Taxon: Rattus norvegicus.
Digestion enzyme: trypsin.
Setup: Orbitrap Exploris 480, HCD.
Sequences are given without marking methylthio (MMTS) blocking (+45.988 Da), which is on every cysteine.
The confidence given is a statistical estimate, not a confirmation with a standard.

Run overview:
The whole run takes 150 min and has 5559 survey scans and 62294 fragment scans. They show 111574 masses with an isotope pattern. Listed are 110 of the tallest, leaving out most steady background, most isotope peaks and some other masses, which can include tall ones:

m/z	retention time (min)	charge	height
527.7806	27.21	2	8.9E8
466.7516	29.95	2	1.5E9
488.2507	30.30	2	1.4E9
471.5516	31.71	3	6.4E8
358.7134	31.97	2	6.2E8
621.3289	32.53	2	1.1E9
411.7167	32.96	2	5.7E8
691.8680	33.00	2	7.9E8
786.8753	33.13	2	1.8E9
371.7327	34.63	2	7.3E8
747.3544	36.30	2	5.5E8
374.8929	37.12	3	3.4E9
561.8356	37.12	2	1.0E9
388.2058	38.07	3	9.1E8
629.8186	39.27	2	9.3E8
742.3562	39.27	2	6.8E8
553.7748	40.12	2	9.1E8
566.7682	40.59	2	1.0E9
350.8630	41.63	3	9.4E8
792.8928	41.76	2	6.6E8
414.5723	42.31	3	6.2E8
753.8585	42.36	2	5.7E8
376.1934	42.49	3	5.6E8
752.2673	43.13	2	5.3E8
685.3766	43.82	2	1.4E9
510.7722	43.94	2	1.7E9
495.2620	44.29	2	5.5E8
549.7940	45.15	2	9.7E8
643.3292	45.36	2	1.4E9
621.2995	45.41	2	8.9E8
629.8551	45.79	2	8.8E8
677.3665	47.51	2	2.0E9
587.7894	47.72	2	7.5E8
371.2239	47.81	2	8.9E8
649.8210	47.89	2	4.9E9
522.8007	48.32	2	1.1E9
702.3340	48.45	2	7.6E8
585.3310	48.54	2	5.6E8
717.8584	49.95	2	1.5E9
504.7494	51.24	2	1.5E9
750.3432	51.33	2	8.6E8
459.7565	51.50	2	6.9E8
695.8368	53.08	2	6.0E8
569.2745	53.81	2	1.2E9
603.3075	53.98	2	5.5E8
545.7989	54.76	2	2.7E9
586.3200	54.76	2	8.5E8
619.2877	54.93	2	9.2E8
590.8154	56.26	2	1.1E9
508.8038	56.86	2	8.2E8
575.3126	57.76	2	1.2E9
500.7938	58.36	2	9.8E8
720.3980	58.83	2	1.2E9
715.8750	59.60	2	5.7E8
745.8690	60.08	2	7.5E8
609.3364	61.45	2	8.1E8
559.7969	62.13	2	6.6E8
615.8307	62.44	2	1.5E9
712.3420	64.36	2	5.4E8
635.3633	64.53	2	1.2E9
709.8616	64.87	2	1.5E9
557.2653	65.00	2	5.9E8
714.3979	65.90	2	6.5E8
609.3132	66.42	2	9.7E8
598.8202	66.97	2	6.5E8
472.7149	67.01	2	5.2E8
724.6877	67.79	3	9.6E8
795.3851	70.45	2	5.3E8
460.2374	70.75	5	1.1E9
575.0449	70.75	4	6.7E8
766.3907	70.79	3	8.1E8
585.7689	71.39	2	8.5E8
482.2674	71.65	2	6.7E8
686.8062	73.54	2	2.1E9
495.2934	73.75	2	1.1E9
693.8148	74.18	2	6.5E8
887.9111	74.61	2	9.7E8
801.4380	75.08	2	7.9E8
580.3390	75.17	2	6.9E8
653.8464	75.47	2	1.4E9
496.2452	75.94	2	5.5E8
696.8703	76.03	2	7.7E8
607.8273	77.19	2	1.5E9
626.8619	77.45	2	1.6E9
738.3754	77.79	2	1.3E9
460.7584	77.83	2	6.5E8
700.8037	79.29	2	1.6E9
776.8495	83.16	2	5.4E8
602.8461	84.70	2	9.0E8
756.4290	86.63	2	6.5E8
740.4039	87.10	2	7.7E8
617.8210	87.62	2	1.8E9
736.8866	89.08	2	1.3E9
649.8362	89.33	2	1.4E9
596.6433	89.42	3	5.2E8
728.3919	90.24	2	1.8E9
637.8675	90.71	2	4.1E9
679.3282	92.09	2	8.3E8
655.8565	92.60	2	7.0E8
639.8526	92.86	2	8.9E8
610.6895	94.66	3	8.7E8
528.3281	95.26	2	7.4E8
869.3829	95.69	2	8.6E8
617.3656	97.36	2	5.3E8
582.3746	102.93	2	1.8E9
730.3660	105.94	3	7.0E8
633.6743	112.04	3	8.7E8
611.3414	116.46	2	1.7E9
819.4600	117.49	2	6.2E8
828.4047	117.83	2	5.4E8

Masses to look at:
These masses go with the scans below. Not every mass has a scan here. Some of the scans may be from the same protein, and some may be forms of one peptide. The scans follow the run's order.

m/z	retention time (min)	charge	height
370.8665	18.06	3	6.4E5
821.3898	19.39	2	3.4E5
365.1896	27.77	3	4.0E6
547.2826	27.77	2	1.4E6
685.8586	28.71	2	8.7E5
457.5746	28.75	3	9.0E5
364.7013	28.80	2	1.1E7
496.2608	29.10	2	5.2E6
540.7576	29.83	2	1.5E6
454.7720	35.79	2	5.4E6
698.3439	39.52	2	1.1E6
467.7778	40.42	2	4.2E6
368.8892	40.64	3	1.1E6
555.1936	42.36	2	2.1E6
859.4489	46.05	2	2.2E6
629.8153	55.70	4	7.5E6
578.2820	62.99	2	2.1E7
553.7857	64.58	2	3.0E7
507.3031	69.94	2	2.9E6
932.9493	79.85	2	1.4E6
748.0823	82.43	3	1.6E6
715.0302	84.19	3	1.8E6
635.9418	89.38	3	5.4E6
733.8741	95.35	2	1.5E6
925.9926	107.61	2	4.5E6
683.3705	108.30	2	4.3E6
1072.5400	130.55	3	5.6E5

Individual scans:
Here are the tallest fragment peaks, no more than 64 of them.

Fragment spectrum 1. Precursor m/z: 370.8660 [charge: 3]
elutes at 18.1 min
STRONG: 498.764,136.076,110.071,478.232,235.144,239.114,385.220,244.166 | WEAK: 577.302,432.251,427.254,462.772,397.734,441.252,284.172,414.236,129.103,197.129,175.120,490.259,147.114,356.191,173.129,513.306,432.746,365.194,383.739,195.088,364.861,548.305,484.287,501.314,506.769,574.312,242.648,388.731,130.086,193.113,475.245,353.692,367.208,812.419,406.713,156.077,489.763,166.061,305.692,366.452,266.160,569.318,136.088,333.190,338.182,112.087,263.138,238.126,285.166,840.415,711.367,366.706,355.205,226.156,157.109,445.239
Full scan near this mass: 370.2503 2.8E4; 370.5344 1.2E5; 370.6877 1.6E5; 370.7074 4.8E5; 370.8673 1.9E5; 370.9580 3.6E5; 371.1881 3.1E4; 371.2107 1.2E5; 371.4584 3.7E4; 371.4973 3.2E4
Peptide: QIYHHVTGR
Reliability: high
Peak identities: 136.08 -> Y immonium, 110.07 -> H immonium, 175.12 -> y1, 365.19 -> p-NH3+++, 364.86 -> p-H2O+++, 475.25 -> internal HHVT, 353.69 -> y6++, 569.32 -> y5, 333.19 -> y3, 338.18 -> internal HVT, 112.09 -> R-NH3 immonium, 285.17 -> y5++, 157.11 -> y1-H2O

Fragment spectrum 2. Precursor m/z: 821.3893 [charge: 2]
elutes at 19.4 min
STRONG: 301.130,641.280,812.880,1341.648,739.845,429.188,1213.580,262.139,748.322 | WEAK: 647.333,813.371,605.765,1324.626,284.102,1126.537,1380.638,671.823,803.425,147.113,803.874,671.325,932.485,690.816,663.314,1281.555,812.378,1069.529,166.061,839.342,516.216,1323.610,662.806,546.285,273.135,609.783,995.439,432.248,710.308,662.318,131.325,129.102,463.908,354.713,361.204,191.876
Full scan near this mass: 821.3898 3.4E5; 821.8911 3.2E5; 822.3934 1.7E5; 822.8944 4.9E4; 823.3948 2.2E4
Peptide: YHQSGHEGVTNAVDK
Reliability: very high
Peak identities: 301.13 -> b2, 641.28 -> b12++, 812.88 -> p-NH3++, 1341.65 -> y13, 739.85 -> y14++, 429.19 -> b3, 1213.58 -> y12, 262.14 -> y2, 748.32 -> b14++, 647.33 -> y6, 605.77 -> b11++, 1324.63 -> y13-NH3, 1126.54 -> y11, 1380.64 -> b13, 671.82 -> y13++ isotope, 803.43 -> y8, 147.11 -> y1, 671.33 -> y13++, 932.49 -> y9, 690.82 -> b13++, 1281.56 -> b12, 812.38 -> p-H2O++, 1069.53 -> y10, 839.34 -> b7, 516.22 -> b4, 1323.61 -> y13-H2O, 662.81 -> y13-NH3++, 546.29 -> y5, 273.14 -> a2, 995.44 -> b9, 432.25 -> y4, 710.31 -> b6, 662.32 -> y13-H2O++, 129.10 -> y1-H2O, 361.20 -> y3

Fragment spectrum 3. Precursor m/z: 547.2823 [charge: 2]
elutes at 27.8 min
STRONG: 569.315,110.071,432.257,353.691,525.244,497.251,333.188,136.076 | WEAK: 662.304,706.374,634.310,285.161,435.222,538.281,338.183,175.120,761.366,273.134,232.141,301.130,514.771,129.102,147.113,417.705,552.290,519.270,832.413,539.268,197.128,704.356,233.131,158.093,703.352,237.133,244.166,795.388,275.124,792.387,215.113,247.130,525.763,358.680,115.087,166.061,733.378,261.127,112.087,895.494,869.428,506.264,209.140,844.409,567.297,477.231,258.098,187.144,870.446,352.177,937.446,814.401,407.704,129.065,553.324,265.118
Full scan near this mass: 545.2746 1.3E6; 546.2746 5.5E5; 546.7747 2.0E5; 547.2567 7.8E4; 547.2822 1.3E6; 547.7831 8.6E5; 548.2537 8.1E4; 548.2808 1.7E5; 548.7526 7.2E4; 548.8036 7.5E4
Relative to scan 1, this peptide measures about 17.03 Da lighter. Shared peaks include scan 1's y1, y3, y5, y5++ and y6++.
Peptide: (-17.03)-QIYHHVTGR
Reliability: very high
Peak identities: 569.32 -> y5, 110.07 -> H immonium, 432.26 -> y4, 353.69 -> y6++, 525.24 -> b4, 497.25 -> a4, 333.19 -> y3, 136.08 -> Y immonium, 662.30 -> b5, 706.37 -> y6, 634.31 -> a5, 285.16 -> y5++, 435.22 -> y7++, 538.28 -> p-H2O++, 338.18 -> internal HVT, 175.12 -> y1, 761.37 -> b6, 273.13 -> internal YH-CO, 232.14 -> y2, 301.13 -> internal YH, 552.29 -> y5-NH3, 197.13 -> a2, 158.09 -> y1-NH3, 237.13 -> internal HV, 275.12 -> internal HH, 215.11 -> y2-NH3, 247.13 -> internal HH-CO, 733.38 -> a6, 112.09 -> R-NH3 immonium, 209.14 -> internal HV-CO, 844.41 -> b7-H2O

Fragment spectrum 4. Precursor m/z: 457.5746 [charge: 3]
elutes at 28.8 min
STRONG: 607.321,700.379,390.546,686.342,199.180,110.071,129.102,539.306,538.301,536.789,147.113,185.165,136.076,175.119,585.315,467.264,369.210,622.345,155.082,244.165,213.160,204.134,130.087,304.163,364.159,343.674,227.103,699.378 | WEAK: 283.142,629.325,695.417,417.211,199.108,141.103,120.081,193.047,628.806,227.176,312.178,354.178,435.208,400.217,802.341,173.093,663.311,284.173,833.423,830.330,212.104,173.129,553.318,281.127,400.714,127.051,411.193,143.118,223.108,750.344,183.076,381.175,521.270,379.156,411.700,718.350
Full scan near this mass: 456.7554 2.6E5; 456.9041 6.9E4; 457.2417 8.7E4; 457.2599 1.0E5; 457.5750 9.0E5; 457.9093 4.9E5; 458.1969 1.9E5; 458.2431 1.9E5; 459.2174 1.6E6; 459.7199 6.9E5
Peptide: APNALAPEPEHPK
Reliability: very high
Peak identities: 607.32 -> y5, 110.07 -> H immonium, 129.10 -> y1-H2O, 538.30 -> b6, 147.11 -> y1, 467.26 -> b5, 244.17 -> y2, 130.09 -> y1-NH3, 304.16 -> y5++, 283.14 -> b3, 417.21 -> y7++, 141.10 -> a2, 354.18 -> b4, 833.42 -> y7, 521.27 -> b6-NH3, 718.35 -> y6-H2O

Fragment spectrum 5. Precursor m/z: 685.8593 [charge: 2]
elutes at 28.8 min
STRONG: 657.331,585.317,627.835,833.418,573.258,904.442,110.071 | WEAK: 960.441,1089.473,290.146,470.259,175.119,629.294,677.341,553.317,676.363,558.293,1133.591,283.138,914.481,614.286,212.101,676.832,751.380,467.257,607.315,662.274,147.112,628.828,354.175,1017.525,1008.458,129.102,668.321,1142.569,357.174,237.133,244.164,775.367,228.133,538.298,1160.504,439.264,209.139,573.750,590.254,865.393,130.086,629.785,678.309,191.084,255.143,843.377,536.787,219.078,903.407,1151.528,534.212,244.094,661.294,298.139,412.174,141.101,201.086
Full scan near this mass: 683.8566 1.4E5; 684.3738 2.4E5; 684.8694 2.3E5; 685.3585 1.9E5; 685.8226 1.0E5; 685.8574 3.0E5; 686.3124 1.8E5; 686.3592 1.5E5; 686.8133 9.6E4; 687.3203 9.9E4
Same neutral mass as scan 4, in a different charge state and at about the same time. The peaks in common include that scan's b3, b4, b5, b6, y1, y2, y5 and y7.
Peptide: APNALAPEPEHPK
Reliability: very high
Peak identities: 833.42 -> y7, 904.44 -> y8, 110.07 -> H immonium, 677.34 -> p-NH3++, 283.14 -> b3, 467.26 -> b5, 607.32 -> y5, 147.11 -> y1, 354.18 -> b4, 1017.53 -> y9, 129.10 -> y1-H2O, 244.16 -> y2, 538.30 -> b6, 439.26 -> a5, 590.25 -> internal PEPEH, 130.09 -> y1-NH3, 255.14 -> a3, 298.14 -> internal APE, 141.10 -> a2

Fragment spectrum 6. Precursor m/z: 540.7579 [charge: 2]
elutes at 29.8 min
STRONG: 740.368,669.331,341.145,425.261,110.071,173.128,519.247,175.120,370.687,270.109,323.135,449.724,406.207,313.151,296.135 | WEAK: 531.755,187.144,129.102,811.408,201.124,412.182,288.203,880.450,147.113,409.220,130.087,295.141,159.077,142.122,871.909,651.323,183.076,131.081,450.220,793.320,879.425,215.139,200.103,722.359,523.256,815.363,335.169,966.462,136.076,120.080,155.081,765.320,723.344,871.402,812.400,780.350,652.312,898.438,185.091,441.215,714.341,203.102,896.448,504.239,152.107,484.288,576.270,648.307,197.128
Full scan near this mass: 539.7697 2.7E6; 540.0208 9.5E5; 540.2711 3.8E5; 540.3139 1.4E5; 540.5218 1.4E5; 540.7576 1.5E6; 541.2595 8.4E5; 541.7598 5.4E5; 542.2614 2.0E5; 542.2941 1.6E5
Peptide: (-17.03)-QASAAEDHIR
Reliability: very high
Peak identities: 740.37 -> y6, 669.33 -> y5, 341.15 -> b4, 425.26 -> y3, 110.07 -> H immonium, 175.12 -> y1, 370.69 -> y6++, 270.11 -> b3, 323.14 -> b4-H2O, 449.72 -> y8++, 406.21 -> y7++, 313.15 -> a4, 531.76 -> p-H2O++, 811.41 -> y7, 412.18 -> b5, 288.20 -> y2, 159.08 -> internal AS, 651.32 -> y5-H2O, 183.08 -> b2, 131.08 -> internal AS-CO, 722.36 -> y6-H2O, 335.17 -> y5++, 155.08 -> a2, 723.34 -> y6-NH3, 898.44 -> y8

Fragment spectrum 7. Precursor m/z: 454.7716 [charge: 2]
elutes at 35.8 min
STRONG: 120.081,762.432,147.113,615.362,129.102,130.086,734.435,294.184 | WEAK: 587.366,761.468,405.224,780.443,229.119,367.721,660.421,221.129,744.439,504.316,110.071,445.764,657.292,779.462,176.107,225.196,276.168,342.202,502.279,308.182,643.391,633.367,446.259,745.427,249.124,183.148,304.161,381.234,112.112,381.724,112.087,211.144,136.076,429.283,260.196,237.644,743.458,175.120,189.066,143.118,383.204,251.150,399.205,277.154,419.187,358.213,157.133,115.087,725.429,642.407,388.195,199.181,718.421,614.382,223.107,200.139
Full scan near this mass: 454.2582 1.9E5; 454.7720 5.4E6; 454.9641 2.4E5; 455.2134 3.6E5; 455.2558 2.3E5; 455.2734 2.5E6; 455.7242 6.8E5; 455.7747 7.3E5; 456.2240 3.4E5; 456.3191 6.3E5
Peptide: FTRPLFK
Reliability: very high
Peak identities: 120.08 -> F immonium, 762.43 -> b6, 147.11 -> y1, 615.36 -> b5, 129.10 -> y1-H2O, 130.09 -> y1-NH3, 734.44 -> a6, 294.18 -> y2, 587.37 -> a5, 761.47 -> y6, 405.22 -> b3, 660.42 -> y5, 221.13 -> a2, 744.44 -> y6-NH3, 504.32 -> y4, 445.76 -> p-H2O++, 502.28 -> b4, 308.18 -> b5++, 643.39 -> y5-NH3, 446.26 -> p-NH3++, 249.12 -> b2, 183.15 -> internal PL-CO, 381.23 -> y6++, 381.72 -> b6++, 112.09 -> R-NH3 immonium, 211.14 -> internal PL, 743.46 -> y6-H2O, 277.15 -> y2-NH3, 358.21 -> internal PLF, 388.20 -> b3-NH3

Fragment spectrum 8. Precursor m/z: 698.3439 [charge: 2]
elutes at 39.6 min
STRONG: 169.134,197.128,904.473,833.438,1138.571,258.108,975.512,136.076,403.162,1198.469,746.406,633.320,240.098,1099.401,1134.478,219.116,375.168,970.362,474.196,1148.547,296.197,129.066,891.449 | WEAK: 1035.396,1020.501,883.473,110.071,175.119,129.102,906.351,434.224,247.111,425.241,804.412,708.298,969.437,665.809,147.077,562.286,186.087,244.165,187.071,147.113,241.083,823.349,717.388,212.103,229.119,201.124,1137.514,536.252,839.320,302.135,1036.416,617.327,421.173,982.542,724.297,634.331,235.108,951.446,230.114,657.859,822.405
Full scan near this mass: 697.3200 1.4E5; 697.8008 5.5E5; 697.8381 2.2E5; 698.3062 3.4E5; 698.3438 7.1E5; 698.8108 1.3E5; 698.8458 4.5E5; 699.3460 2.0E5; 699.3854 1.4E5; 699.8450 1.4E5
Peptide: EQYAASLAQSEAK
Reliability: very high
Peak identities: 904.47 -> y9, 833.44 -> y8, 1138.57 -> y11, 258.11 -> b2, 975.51 -> y10, 136.08 -> Y immonium, 403.16 -> b3-H2O, 746.41 -> y7, 633.32 -> y6, 240.10 -> b2-H2O, 474.20 -> b4-H2O, 129.10 -> y1-H2O, 434.22 -> y4, 562.29 -> y5, 147.11 -> y1, 241.08 -> b2-NH3, 201.12 -> y2-NH3, 421.17 -> b3, 235.11 -> internal YA, 230.11 -> a2

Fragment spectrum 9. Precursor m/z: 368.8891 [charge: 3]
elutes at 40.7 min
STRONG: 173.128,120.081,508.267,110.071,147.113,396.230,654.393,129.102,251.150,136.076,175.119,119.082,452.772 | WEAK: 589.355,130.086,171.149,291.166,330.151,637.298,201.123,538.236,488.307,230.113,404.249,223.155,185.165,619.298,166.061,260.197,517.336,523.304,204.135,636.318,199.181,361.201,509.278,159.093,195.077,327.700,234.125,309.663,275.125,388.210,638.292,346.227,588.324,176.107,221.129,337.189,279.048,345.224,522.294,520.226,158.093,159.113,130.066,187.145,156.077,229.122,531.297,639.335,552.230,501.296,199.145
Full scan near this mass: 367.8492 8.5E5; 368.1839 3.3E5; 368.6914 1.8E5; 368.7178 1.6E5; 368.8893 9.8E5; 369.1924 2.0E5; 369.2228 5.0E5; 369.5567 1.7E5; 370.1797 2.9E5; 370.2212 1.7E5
Peptide: SLLHHILSGK
Reliability: very high
Peak identities: 173.13 -> a2, 110.07 -> H immonium, 147.11 -> y1, 396.23 -> y7++, 654.39 -> y6, 129.10 -> y1-H2O, 452.77 -> y8++, 130.09 -> y1-NH3, 291.17 -> y3, 201.12 -> b2, 404.25 -> y4, 517.34 -> y5, 204.14 -> y2, 327.70 -> y6++, 388.21 -> internal LHH, 588.32 -> b5, 501.30 -> internal LLHH

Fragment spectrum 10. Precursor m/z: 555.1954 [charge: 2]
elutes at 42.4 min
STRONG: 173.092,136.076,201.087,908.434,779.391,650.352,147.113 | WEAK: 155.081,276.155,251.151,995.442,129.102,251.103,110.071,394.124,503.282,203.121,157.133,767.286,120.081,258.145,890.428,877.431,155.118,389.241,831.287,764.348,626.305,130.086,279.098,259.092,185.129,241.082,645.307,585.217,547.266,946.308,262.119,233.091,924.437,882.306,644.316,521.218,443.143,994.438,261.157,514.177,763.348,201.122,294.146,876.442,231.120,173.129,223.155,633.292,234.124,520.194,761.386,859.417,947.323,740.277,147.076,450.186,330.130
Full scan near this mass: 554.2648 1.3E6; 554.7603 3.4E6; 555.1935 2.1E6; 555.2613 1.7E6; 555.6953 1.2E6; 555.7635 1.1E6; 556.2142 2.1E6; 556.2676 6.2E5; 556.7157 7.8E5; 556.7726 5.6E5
Peptide: YDDMAACM(+15.99)K
Reliability: very high
Peak identities: 136.08 -> Y immonium, 147.11 -> y1, 129.10 -> y1-H2O, 251.10 -> a2, 394.12 -> b3, 767.29 -> y7-CH4SO, 831.29 -> y7, 130.09 -> y1-NH3, 279.10 -> b2, 585.22 -> y5, 946.31 -> y8, 882.31 -> y8-CH4SO, 521.22 -> y5-CH4SO, 443.14 -> y3, 514.18 -> y4, 294.15 -> y2
Apparently also in the isolation window: AEEEFNIEK, charge 2, m/z 554.76; its peaks: 201.09 -> b2, 276.16 -> y2, 330.13 -> b3, 389.24 -> y3, 503.28 -> y4, 650.35 -> y5, 779.39 -> y6, 908.43 -> y7

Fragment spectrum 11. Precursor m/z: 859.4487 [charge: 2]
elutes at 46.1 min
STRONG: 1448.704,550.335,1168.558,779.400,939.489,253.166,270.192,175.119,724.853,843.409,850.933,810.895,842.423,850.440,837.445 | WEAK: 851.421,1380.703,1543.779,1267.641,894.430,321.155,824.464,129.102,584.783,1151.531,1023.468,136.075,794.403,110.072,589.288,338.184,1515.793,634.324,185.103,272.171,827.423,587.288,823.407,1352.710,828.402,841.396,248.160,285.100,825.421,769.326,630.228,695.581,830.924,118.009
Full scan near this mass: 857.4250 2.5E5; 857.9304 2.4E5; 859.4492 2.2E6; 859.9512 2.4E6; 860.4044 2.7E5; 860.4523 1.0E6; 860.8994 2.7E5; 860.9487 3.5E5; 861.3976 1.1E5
Peptide: IRPTVQEDGGDVIYR
Reliability: very high
Peak identities: 1448.70 -> y13, 550.34 -> y4, 1168.56 -> b11, 779.40 -> y7, 939.49 -> b8, 253.17 -> b2-NH3, 270.19 -> b2, 175.12 -> y1, 724.85 -> y13++, 850.93 -> p-NH3++, 850.44 -> p-H2O++, 1380.70 -> b13, 1543.78 -> b14, 1267.64 -> b12, 894.43 -> y8, 321.16 -> y2-NH3, 824.46 -> b7, 584.78 -> b11++, 1151.53 -> y10, 1023.47 -> y9, 136.08 -> Y immonium, 338.18 -> y2, 634.32 -> b12++, 1352.71 -> a13

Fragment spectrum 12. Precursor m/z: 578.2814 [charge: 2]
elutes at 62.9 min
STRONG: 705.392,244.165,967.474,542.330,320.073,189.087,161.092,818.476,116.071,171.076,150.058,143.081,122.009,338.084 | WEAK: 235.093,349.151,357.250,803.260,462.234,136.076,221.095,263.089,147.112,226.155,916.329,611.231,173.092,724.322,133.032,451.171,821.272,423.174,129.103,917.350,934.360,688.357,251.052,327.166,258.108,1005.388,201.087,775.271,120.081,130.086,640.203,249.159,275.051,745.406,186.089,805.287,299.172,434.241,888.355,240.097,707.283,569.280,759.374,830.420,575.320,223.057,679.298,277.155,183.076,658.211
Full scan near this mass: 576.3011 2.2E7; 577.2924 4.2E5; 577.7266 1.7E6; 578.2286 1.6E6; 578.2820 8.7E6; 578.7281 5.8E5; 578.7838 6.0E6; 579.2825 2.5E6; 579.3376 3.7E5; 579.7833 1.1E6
Peptide: STCLYGQLPK
Reliability: very high
Peak identities: 705.39 -> y6, 244.17 -> y2, 967.47 -> y8, 542.33 -> y5, 320.07 -> b3-H2O, 189.09 -> b2, 161.09 -> a2, 818.48 -> y7, 171.08 -> b2-H2O, 338.08 -> b3, 235.09 -> internal CL-CO, 349.15 -> internal YGQ, 357.25 -> y3, 462.23 -> internal LYGQ, 136.08 -> Y immonium, 263.09 -> internal CL, 147.11 -> y1, 226.16 -> y2-H2O, 451.17 -> b4, 423.17 -> a4, 129.10 -> y1-H2O, 251.05 -> internal TC, 130.09 -> y1-NH3, 249.16 -> internal LY-CO, 186.09 -> internal GQ, 299.17 -> internal GQL, 569.28 -> p-H2O++, 223.06 -> internal TC-CO, 277.16 -> internal LY

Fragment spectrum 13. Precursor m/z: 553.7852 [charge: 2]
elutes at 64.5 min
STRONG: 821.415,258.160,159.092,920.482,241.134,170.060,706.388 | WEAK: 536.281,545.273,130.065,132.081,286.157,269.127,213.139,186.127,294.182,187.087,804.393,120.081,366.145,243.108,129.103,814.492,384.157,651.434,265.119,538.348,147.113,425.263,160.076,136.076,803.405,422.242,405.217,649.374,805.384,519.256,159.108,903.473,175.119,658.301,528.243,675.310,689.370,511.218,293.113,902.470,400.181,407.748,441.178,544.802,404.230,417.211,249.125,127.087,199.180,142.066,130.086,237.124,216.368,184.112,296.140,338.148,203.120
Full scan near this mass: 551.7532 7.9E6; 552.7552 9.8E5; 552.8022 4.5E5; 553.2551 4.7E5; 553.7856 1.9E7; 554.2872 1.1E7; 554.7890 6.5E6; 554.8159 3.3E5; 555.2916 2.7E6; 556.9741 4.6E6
Peptide: WVDGINQFK
Reliability: very high
Peak identities: 821.42 -> y7, 258.16 -> a2, 159.09 -> W immonium, 920.48 -> y8, 706.39 -> y6, 536.28 -> y4, 545.27 -> p-NH3++, 286.16 -> b2, 294.18 -> y2, 804.39 -> y7-NH3, 120.08 -> F immonium, 243.11 -> internal NQ, 129.10 -> y1-H2O, 147.11 -> y1, 803.41 -> y7-H2O, 422.24 -> y3, 405.22 -> y3-NH3, 649.37 -> y5, 519.26 -> y4-NH3, 903.47 -> y8-NH3, 689.37 -> y6-NH3, 902.47 -> y8-H2O, 400.18 -> internal DGIN, 404.23 -> y3-H2O, 130.09 -> y1-NH3

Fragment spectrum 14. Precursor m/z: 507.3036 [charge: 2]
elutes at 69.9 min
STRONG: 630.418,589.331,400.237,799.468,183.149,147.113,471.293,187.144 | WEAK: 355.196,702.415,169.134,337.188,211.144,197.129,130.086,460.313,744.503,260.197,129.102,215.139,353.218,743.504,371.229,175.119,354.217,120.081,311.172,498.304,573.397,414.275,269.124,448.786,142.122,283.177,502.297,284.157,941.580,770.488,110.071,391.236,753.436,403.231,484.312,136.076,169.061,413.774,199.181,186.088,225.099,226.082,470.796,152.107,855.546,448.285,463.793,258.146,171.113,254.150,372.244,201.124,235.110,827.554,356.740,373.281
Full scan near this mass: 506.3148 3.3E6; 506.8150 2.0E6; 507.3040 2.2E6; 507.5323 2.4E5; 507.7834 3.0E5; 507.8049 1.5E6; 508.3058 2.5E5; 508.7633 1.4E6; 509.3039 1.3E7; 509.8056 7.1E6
Peptide: LTPISVLDR
Reliability: very high
Peak identities: 589.33 -> y5, 400.24 -> y7++, 799.47 -> y7, 187.14 -> a2, 702.42 -> y6, 197.13 -> b2-H2O, 215.14 -> b2, 175.12 -> y1, 502.30 -> y4, 391.24 -> y7-H2O++, 403.23 -> y3

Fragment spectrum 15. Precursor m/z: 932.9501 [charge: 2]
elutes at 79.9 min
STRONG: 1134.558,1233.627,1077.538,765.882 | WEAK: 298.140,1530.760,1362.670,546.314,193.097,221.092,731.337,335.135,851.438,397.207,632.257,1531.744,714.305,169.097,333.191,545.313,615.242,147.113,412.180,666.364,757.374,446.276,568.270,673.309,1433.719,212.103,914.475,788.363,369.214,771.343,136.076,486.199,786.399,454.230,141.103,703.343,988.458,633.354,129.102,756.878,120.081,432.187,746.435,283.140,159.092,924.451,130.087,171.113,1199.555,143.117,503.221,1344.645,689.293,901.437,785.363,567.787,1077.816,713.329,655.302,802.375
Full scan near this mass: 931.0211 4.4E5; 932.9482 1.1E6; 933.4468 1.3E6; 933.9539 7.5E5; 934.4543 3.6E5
Peptide: GYNPAEVGPEGQGYLWK
Reliability: very high
Peak identities: 1134.56 -> y10, 1233.63 -> y11, 1077.54 -> y9, 765.88 -> y14++, 298.14 -> internal PAE, 1530.76 -> y14, 1362.67 -> y12, 193.10 -> a2, 221.09 -> b2, 731.34 -> b7, 335.14 -> b3, 851.44 -> y7, 397.21 -> internal PAEV, 714.31 -> b7-NH3, 169.10 -> internal PA, 333.19 -> y2, 615.24 -> b6-NH3, 147.11 -> y1, 412.18 -> internal NPAE, 666.36 -> y5, 757.37 -> y14-NH3++, 446.28 -> y3, 1433.72 -> y13, 212.10 -> internal NP, 788.36 -> b8, 136.08 -> Y immonium, 486.20 -> b5-NH3, 454.23 -> internal PAEVG, 141.10 -> internal PA-CO, 703.34 -> a7, 129.10 -> y1-H2O, 756.88 -> y14-H2O++, 432.19 -> b4, 283.14 -> internal NPA, 159.09 -> W immonium, 130.09 -> y1-NH3, 503.22 -> b5, 567.79 -> y10++, 713.33 -> b7-H2O

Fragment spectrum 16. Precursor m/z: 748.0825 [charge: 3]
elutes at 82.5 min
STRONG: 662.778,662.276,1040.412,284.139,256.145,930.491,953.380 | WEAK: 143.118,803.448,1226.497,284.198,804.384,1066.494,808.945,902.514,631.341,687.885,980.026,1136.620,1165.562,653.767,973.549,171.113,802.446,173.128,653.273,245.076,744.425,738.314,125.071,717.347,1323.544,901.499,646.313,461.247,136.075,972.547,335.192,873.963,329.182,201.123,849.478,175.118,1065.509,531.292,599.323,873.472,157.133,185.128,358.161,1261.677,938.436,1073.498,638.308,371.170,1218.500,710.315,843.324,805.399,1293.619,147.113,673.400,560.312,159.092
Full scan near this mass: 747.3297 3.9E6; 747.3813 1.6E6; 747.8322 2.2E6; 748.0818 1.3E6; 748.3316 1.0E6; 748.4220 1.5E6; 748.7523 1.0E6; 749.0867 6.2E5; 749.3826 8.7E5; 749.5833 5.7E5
Peptide: GLLVNEEILGNQIHLHVTSR
Reliability: very high
Peak identities: 930.49 -> y16++, 143.12 -> a2, 284.20 -> b3, 808.95 -> y14++, 631.34 -> y11++, 687.89 -> y12++, 980.03 -> y17++, 171.11 -> b2, 744.43 -> y13++, 849.48 -> y7, 175.12 -> y1, 599.32 -> y5, 873.47 -> y15++, 1261.68 -> y11
Apparently also in the isolation window: GLPWSCSADEVQR, charge 2, m/z 747.33; its peaks: 531.29 -> y4, 646.31 -> y5, 804.38 -> y7, 953.38 -> y8, 1040.41 -> y9, 1226.50 -> y10, 1323.54 -> y11

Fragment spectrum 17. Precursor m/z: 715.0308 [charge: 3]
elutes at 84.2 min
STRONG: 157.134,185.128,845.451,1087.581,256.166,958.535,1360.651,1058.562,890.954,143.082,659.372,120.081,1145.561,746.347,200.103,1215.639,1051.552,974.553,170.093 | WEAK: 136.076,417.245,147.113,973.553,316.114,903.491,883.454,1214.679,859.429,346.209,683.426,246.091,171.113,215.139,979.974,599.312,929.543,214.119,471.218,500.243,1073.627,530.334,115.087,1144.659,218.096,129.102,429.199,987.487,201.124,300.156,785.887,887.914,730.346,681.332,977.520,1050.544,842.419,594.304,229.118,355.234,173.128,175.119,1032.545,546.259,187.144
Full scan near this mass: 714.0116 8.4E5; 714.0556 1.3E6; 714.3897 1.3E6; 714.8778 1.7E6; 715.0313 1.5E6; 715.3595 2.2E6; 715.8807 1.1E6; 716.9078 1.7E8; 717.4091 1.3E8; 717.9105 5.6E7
Peptide: ALALDEAVSQSAQIAEFHDK
Reliability: very high
Peak identities: 157.13 -> a2, 185.13 -> b2, 256.17 -> b3, 1360.65 -> y12, 120.08 -> F immonium, 1145.56 -> y10, 746.35 -> y6, 200.10 -> y3++, 147.11 -> y1, 316.11 -> internal DEA, 859.43 -> y7, 979.97 -> y18++, 129.10 -> y1-H2O, 429.20 -> internal ALDE, 987.49 -> y8, 300.16 -> internal ALD, 887.91 -> y16++

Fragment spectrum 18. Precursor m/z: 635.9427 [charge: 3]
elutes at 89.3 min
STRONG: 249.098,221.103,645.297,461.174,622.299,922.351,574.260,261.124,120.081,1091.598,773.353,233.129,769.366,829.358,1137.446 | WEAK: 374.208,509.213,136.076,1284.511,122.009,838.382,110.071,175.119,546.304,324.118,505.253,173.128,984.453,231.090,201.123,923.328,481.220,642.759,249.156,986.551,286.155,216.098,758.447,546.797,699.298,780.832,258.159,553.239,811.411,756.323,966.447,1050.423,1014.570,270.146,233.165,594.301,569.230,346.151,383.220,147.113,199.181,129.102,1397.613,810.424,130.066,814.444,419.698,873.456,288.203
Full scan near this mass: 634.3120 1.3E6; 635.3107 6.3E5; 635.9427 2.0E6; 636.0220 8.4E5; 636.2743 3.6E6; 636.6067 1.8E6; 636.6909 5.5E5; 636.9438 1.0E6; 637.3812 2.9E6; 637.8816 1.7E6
Peptide: (-17.03)-QHPYLFSQCQAIHCR
Reliability: very high
Peak identities: 249.10 -> b2, 221.10 -> a2, 645.30 -> y5, 461.17 -> y3, 622.30 -> b5, 922.35 -> y7, 574.26 -> y4, 261.12 -> internal PY, 120.08 -> F immonium, 773.35 -> y6, 233.13 -> internal PY-CO, 769.37 -> b6, 829.36 -> y13++, 1137.45 -> y9, 374.21 -> internal PYL, 509.21 -> b4, 136.08 -> Y immonium, 1284.51 -> y10, 838.38 -> b7-H2O, 110.07 -> H immonium, 175.12 -> y1, 324.12 -> y2, 984.45 -> b8, 231.09 -> y3++, 481.22 -> a4, 642.76 -> y10++, 216.10 -> internal SQ, 699.30 -> y11++, 780.83 -> y12++, 553.24 -> y13+++, 756.32 -> y6-NH3, 966.45 -> b8-H2O, 594.30 -> a5, 569.23 -> y9++, 346.15 -> b3, 419.70 -> b7-H2O++

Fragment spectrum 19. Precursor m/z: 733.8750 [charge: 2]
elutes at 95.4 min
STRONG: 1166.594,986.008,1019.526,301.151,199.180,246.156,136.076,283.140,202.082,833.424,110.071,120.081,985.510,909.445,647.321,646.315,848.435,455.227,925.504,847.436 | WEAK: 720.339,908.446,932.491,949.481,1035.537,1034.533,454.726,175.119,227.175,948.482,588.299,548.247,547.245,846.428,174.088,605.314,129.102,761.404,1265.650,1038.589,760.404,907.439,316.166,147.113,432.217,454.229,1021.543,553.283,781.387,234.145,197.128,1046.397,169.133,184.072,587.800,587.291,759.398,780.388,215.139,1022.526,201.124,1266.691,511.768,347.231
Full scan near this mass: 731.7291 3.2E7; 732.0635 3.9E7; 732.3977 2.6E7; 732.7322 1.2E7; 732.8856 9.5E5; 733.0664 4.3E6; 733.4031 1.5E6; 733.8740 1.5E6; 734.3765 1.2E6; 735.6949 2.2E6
Peptide: NSVFSVLDEEISK
Reliability: very high
Peak identities: 1166.59 -> y10, 1019.53 -> y9, 301.15 -> b3, 283.14 -> b3-H2O, 202.08 -> b2, 833.42 -> y7, 120.08 -> F immonium, 720.34 -> y6, 932.49 -> y8, 174.09 -> a2, 605.31 -> y5, 129.10 -> y1-H2O, 147.11 -> y1, 234.15 -> y2, 184.07 -> b2-H2O, 347.23 -> y3

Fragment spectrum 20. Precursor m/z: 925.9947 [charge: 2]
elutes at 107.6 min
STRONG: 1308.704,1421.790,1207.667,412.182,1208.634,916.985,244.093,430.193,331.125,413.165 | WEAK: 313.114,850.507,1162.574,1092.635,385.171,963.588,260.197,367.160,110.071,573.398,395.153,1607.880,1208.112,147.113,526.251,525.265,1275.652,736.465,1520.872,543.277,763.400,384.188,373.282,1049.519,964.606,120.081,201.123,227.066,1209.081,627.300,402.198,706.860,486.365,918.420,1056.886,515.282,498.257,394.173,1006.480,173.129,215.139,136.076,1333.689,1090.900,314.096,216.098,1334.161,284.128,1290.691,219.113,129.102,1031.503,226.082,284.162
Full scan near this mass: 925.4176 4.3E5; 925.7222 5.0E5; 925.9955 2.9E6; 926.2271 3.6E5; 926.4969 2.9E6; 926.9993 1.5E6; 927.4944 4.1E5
Peptide: QDSVITDEINYSLILK
Reliability: very high
Peak identities: 1308.70 -> y11, 1421.79 -> y12, 1207.67 -> y10, 412.18 -> b4-H2O, 916.99 -> p-H2O++, 244.09 -> b2, 430.19 -> b4, 331.13 -> b3, 413.17 -> b4-NH3, 313.11 -> b3-H2O, 850.51 -> y7, 1092.64 -> y9, 963.59 -> y8, 260.20 -> y2, 573.40 -> y5, 1607.88 -> y14, 147.11 -> y1, 526.25 -> b5-NH3, 525.27 -> b5-H2O, 736.47 -> y6, 1520.87 -> y13, 543.28 -> b5, 373.28 -> y3, 201.12 -> internal SL, 227.07 -> b2-NH3, 627.30 -> b6-NH3, 402.20 -> a4, 486.37 -> y4, 515.28 -> a5, 173.13 -> internal SL-CO, 215.14 -> internal IT, 136.08 -> Y immonium, 314.10 -> b3-NH3, 216.10 -> a2, 1290.69 -> y11-H2O, 129.10 -> y1-H2O, 226.08 -> b2-H2O

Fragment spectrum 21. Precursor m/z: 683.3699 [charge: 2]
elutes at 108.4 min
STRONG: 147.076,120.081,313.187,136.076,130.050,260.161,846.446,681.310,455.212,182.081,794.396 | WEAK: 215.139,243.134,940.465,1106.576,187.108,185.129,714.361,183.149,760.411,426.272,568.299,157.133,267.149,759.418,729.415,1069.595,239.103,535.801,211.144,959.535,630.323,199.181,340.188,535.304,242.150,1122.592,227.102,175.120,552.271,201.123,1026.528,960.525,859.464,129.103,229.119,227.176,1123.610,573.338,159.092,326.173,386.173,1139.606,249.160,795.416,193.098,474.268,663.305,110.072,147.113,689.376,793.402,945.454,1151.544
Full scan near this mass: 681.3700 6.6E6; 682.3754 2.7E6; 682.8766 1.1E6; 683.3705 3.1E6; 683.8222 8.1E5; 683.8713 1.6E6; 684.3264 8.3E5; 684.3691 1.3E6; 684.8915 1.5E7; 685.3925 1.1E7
Peptide: ALQLPEPDLEIQ
Reliability: very high
Peak identities: 147.08 -> y1, 313.19 -> b3, 130.05 -> y1-NH3, 260.16 -> y2, 681.31 -> internal PEPDLE, 455.21 -> internal EPDL, 243.13 -> y2-NH3, 940.47 -> y8, 1106.58 -> b10, 185.13 -> b2, 714.36 -> y6, 426.27 -> b4, 568.30 -> internal PDLEI, 157.13 -> a2, 340.19 -> internal LPE, 242.15 -> y2-H2O, 552.27 -> internal PEPDL, 326.17 -> internal PDL

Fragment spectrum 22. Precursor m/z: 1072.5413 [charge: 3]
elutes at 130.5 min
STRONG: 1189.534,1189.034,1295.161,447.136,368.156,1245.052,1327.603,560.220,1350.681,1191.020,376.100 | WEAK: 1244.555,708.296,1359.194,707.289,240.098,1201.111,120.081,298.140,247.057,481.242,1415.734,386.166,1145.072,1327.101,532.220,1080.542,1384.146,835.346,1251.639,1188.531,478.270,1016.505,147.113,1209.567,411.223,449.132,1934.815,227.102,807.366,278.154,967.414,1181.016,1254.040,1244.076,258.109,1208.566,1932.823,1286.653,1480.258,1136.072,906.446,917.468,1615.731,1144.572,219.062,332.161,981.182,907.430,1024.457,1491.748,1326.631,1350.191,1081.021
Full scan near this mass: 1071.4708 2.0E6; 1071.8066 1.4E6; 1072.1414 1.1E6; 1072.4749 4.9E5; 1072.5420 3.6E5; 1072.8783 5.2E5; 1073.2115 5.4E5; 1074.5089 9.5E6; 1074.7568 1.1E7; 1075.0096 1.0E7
Peptide: EQQLQSTLQQAQGFHSEIEEFLLELNR
Reliability: high
Peak identities: 1295.16 -> y22++, 368.16 -> b3-H2O, 1350.68 -> y23-NH3++, 1359.19 -> y23++, 240.10 -> b2-H2O, 1201.11 -> y20++, 120.08 -> F immonium, 481.24 -> b4-H2O, 1415.73 -> y24++, 386.17 -> b3, 1145.07 -> y19++ isotope, 1080.54 -> y18++, 1251.64 -> y21++, 1016.51 -> y17++, 258.11 -> b2, 1286.65 -> y22-NH3++, 1136.07 -> y19-NH3++, 906.45 -> b16++, 1144.57 -> y19++, 1491.75 -> y12, 1350.19 -> y23-H2O++

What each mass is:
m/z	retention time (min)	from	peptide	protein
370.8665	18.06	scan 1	QIYHHVTGR	Dera
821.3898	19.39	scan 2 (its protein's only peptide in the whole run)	YHQSGHEGVTNAVDK	Cd151 (rests on one peptide)
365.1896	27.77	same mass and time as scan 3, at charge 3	(-17.03)-QIYHHVTGR	Dera
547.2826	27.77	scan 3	(-17.03)-QIYHHVTGR	Dera
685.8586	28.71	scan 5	APNALAPEPEHPK	a variant or close relative of Ak2
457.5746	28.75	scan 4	APNALAPEPEHPK	a variant or close relative of Ak2
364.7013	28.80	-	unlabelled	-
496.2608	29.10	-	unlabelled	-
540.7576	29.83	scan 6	(-17.03)-QASAAEDHIR	Lmnb2
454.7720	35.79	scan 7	FTRPLFK	Lta4h
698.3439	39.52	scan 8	EQYAASLAQSEAK	Macf1
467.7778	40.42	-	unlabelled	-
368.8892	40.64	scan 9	SLLHHILSGK	Phka2
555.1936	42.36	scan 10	YDDMAACM(+15.99)K	Ywhaz
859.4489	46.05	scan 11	IRPTVQEDGGDVIYR	Nfu1
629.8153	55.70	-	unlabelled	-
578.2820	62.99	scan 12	STCLYGQLPK	Gstp1
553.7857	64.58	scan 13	WVDGINQFK	Bphl
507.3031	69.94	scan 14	LTPISVLDR	Supv3l1
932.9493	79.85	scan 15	GYNPAEVGPEGQGYLWK	Eif2b5
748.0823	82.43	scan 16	GLLVNEEILGNQIHLHVTSR	Eif2b5
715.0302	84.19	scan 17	ALALDEAVSQSAQIAEFHDK	Macf1
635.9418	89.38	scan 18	(-17.03)-QHPYLFSQCQAIHCR	Lta4h
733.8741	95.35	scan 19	NSVFSVLDEEISK	Macf1
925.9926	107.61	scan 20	QDSVITDEINYSLILK	Gclc
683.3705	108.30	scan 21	ALQLPEPDLEIQ	Tmem126a
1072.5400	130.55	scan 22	EQQLQSTLQQAQGFHSEIEEFLLELNR	Macf1

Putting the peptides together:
- Scans 7 and 18: 2 peptides of Leukotriene A-4 hydrolase (Lta4h, P30349). These scans cover residues 128-142 and 567-573 of its 611 residues.
- Scans 8, 17, 19 and 22: 4 peptides of Microtubule-actin cross-linking factor 1 (Macf1, D3ZHV2). These scans cover residues 1211-1223, 1794-1806, 3922-3941 and 4366-4392 of its 5430 residues.
- Scans 15 and 16: 2 peptides of Translation initiation factor eIF2B subunit epsilon (Eif2b5, Q64350). These scans cover residues 270-289 and 477-493 of its 716 residues.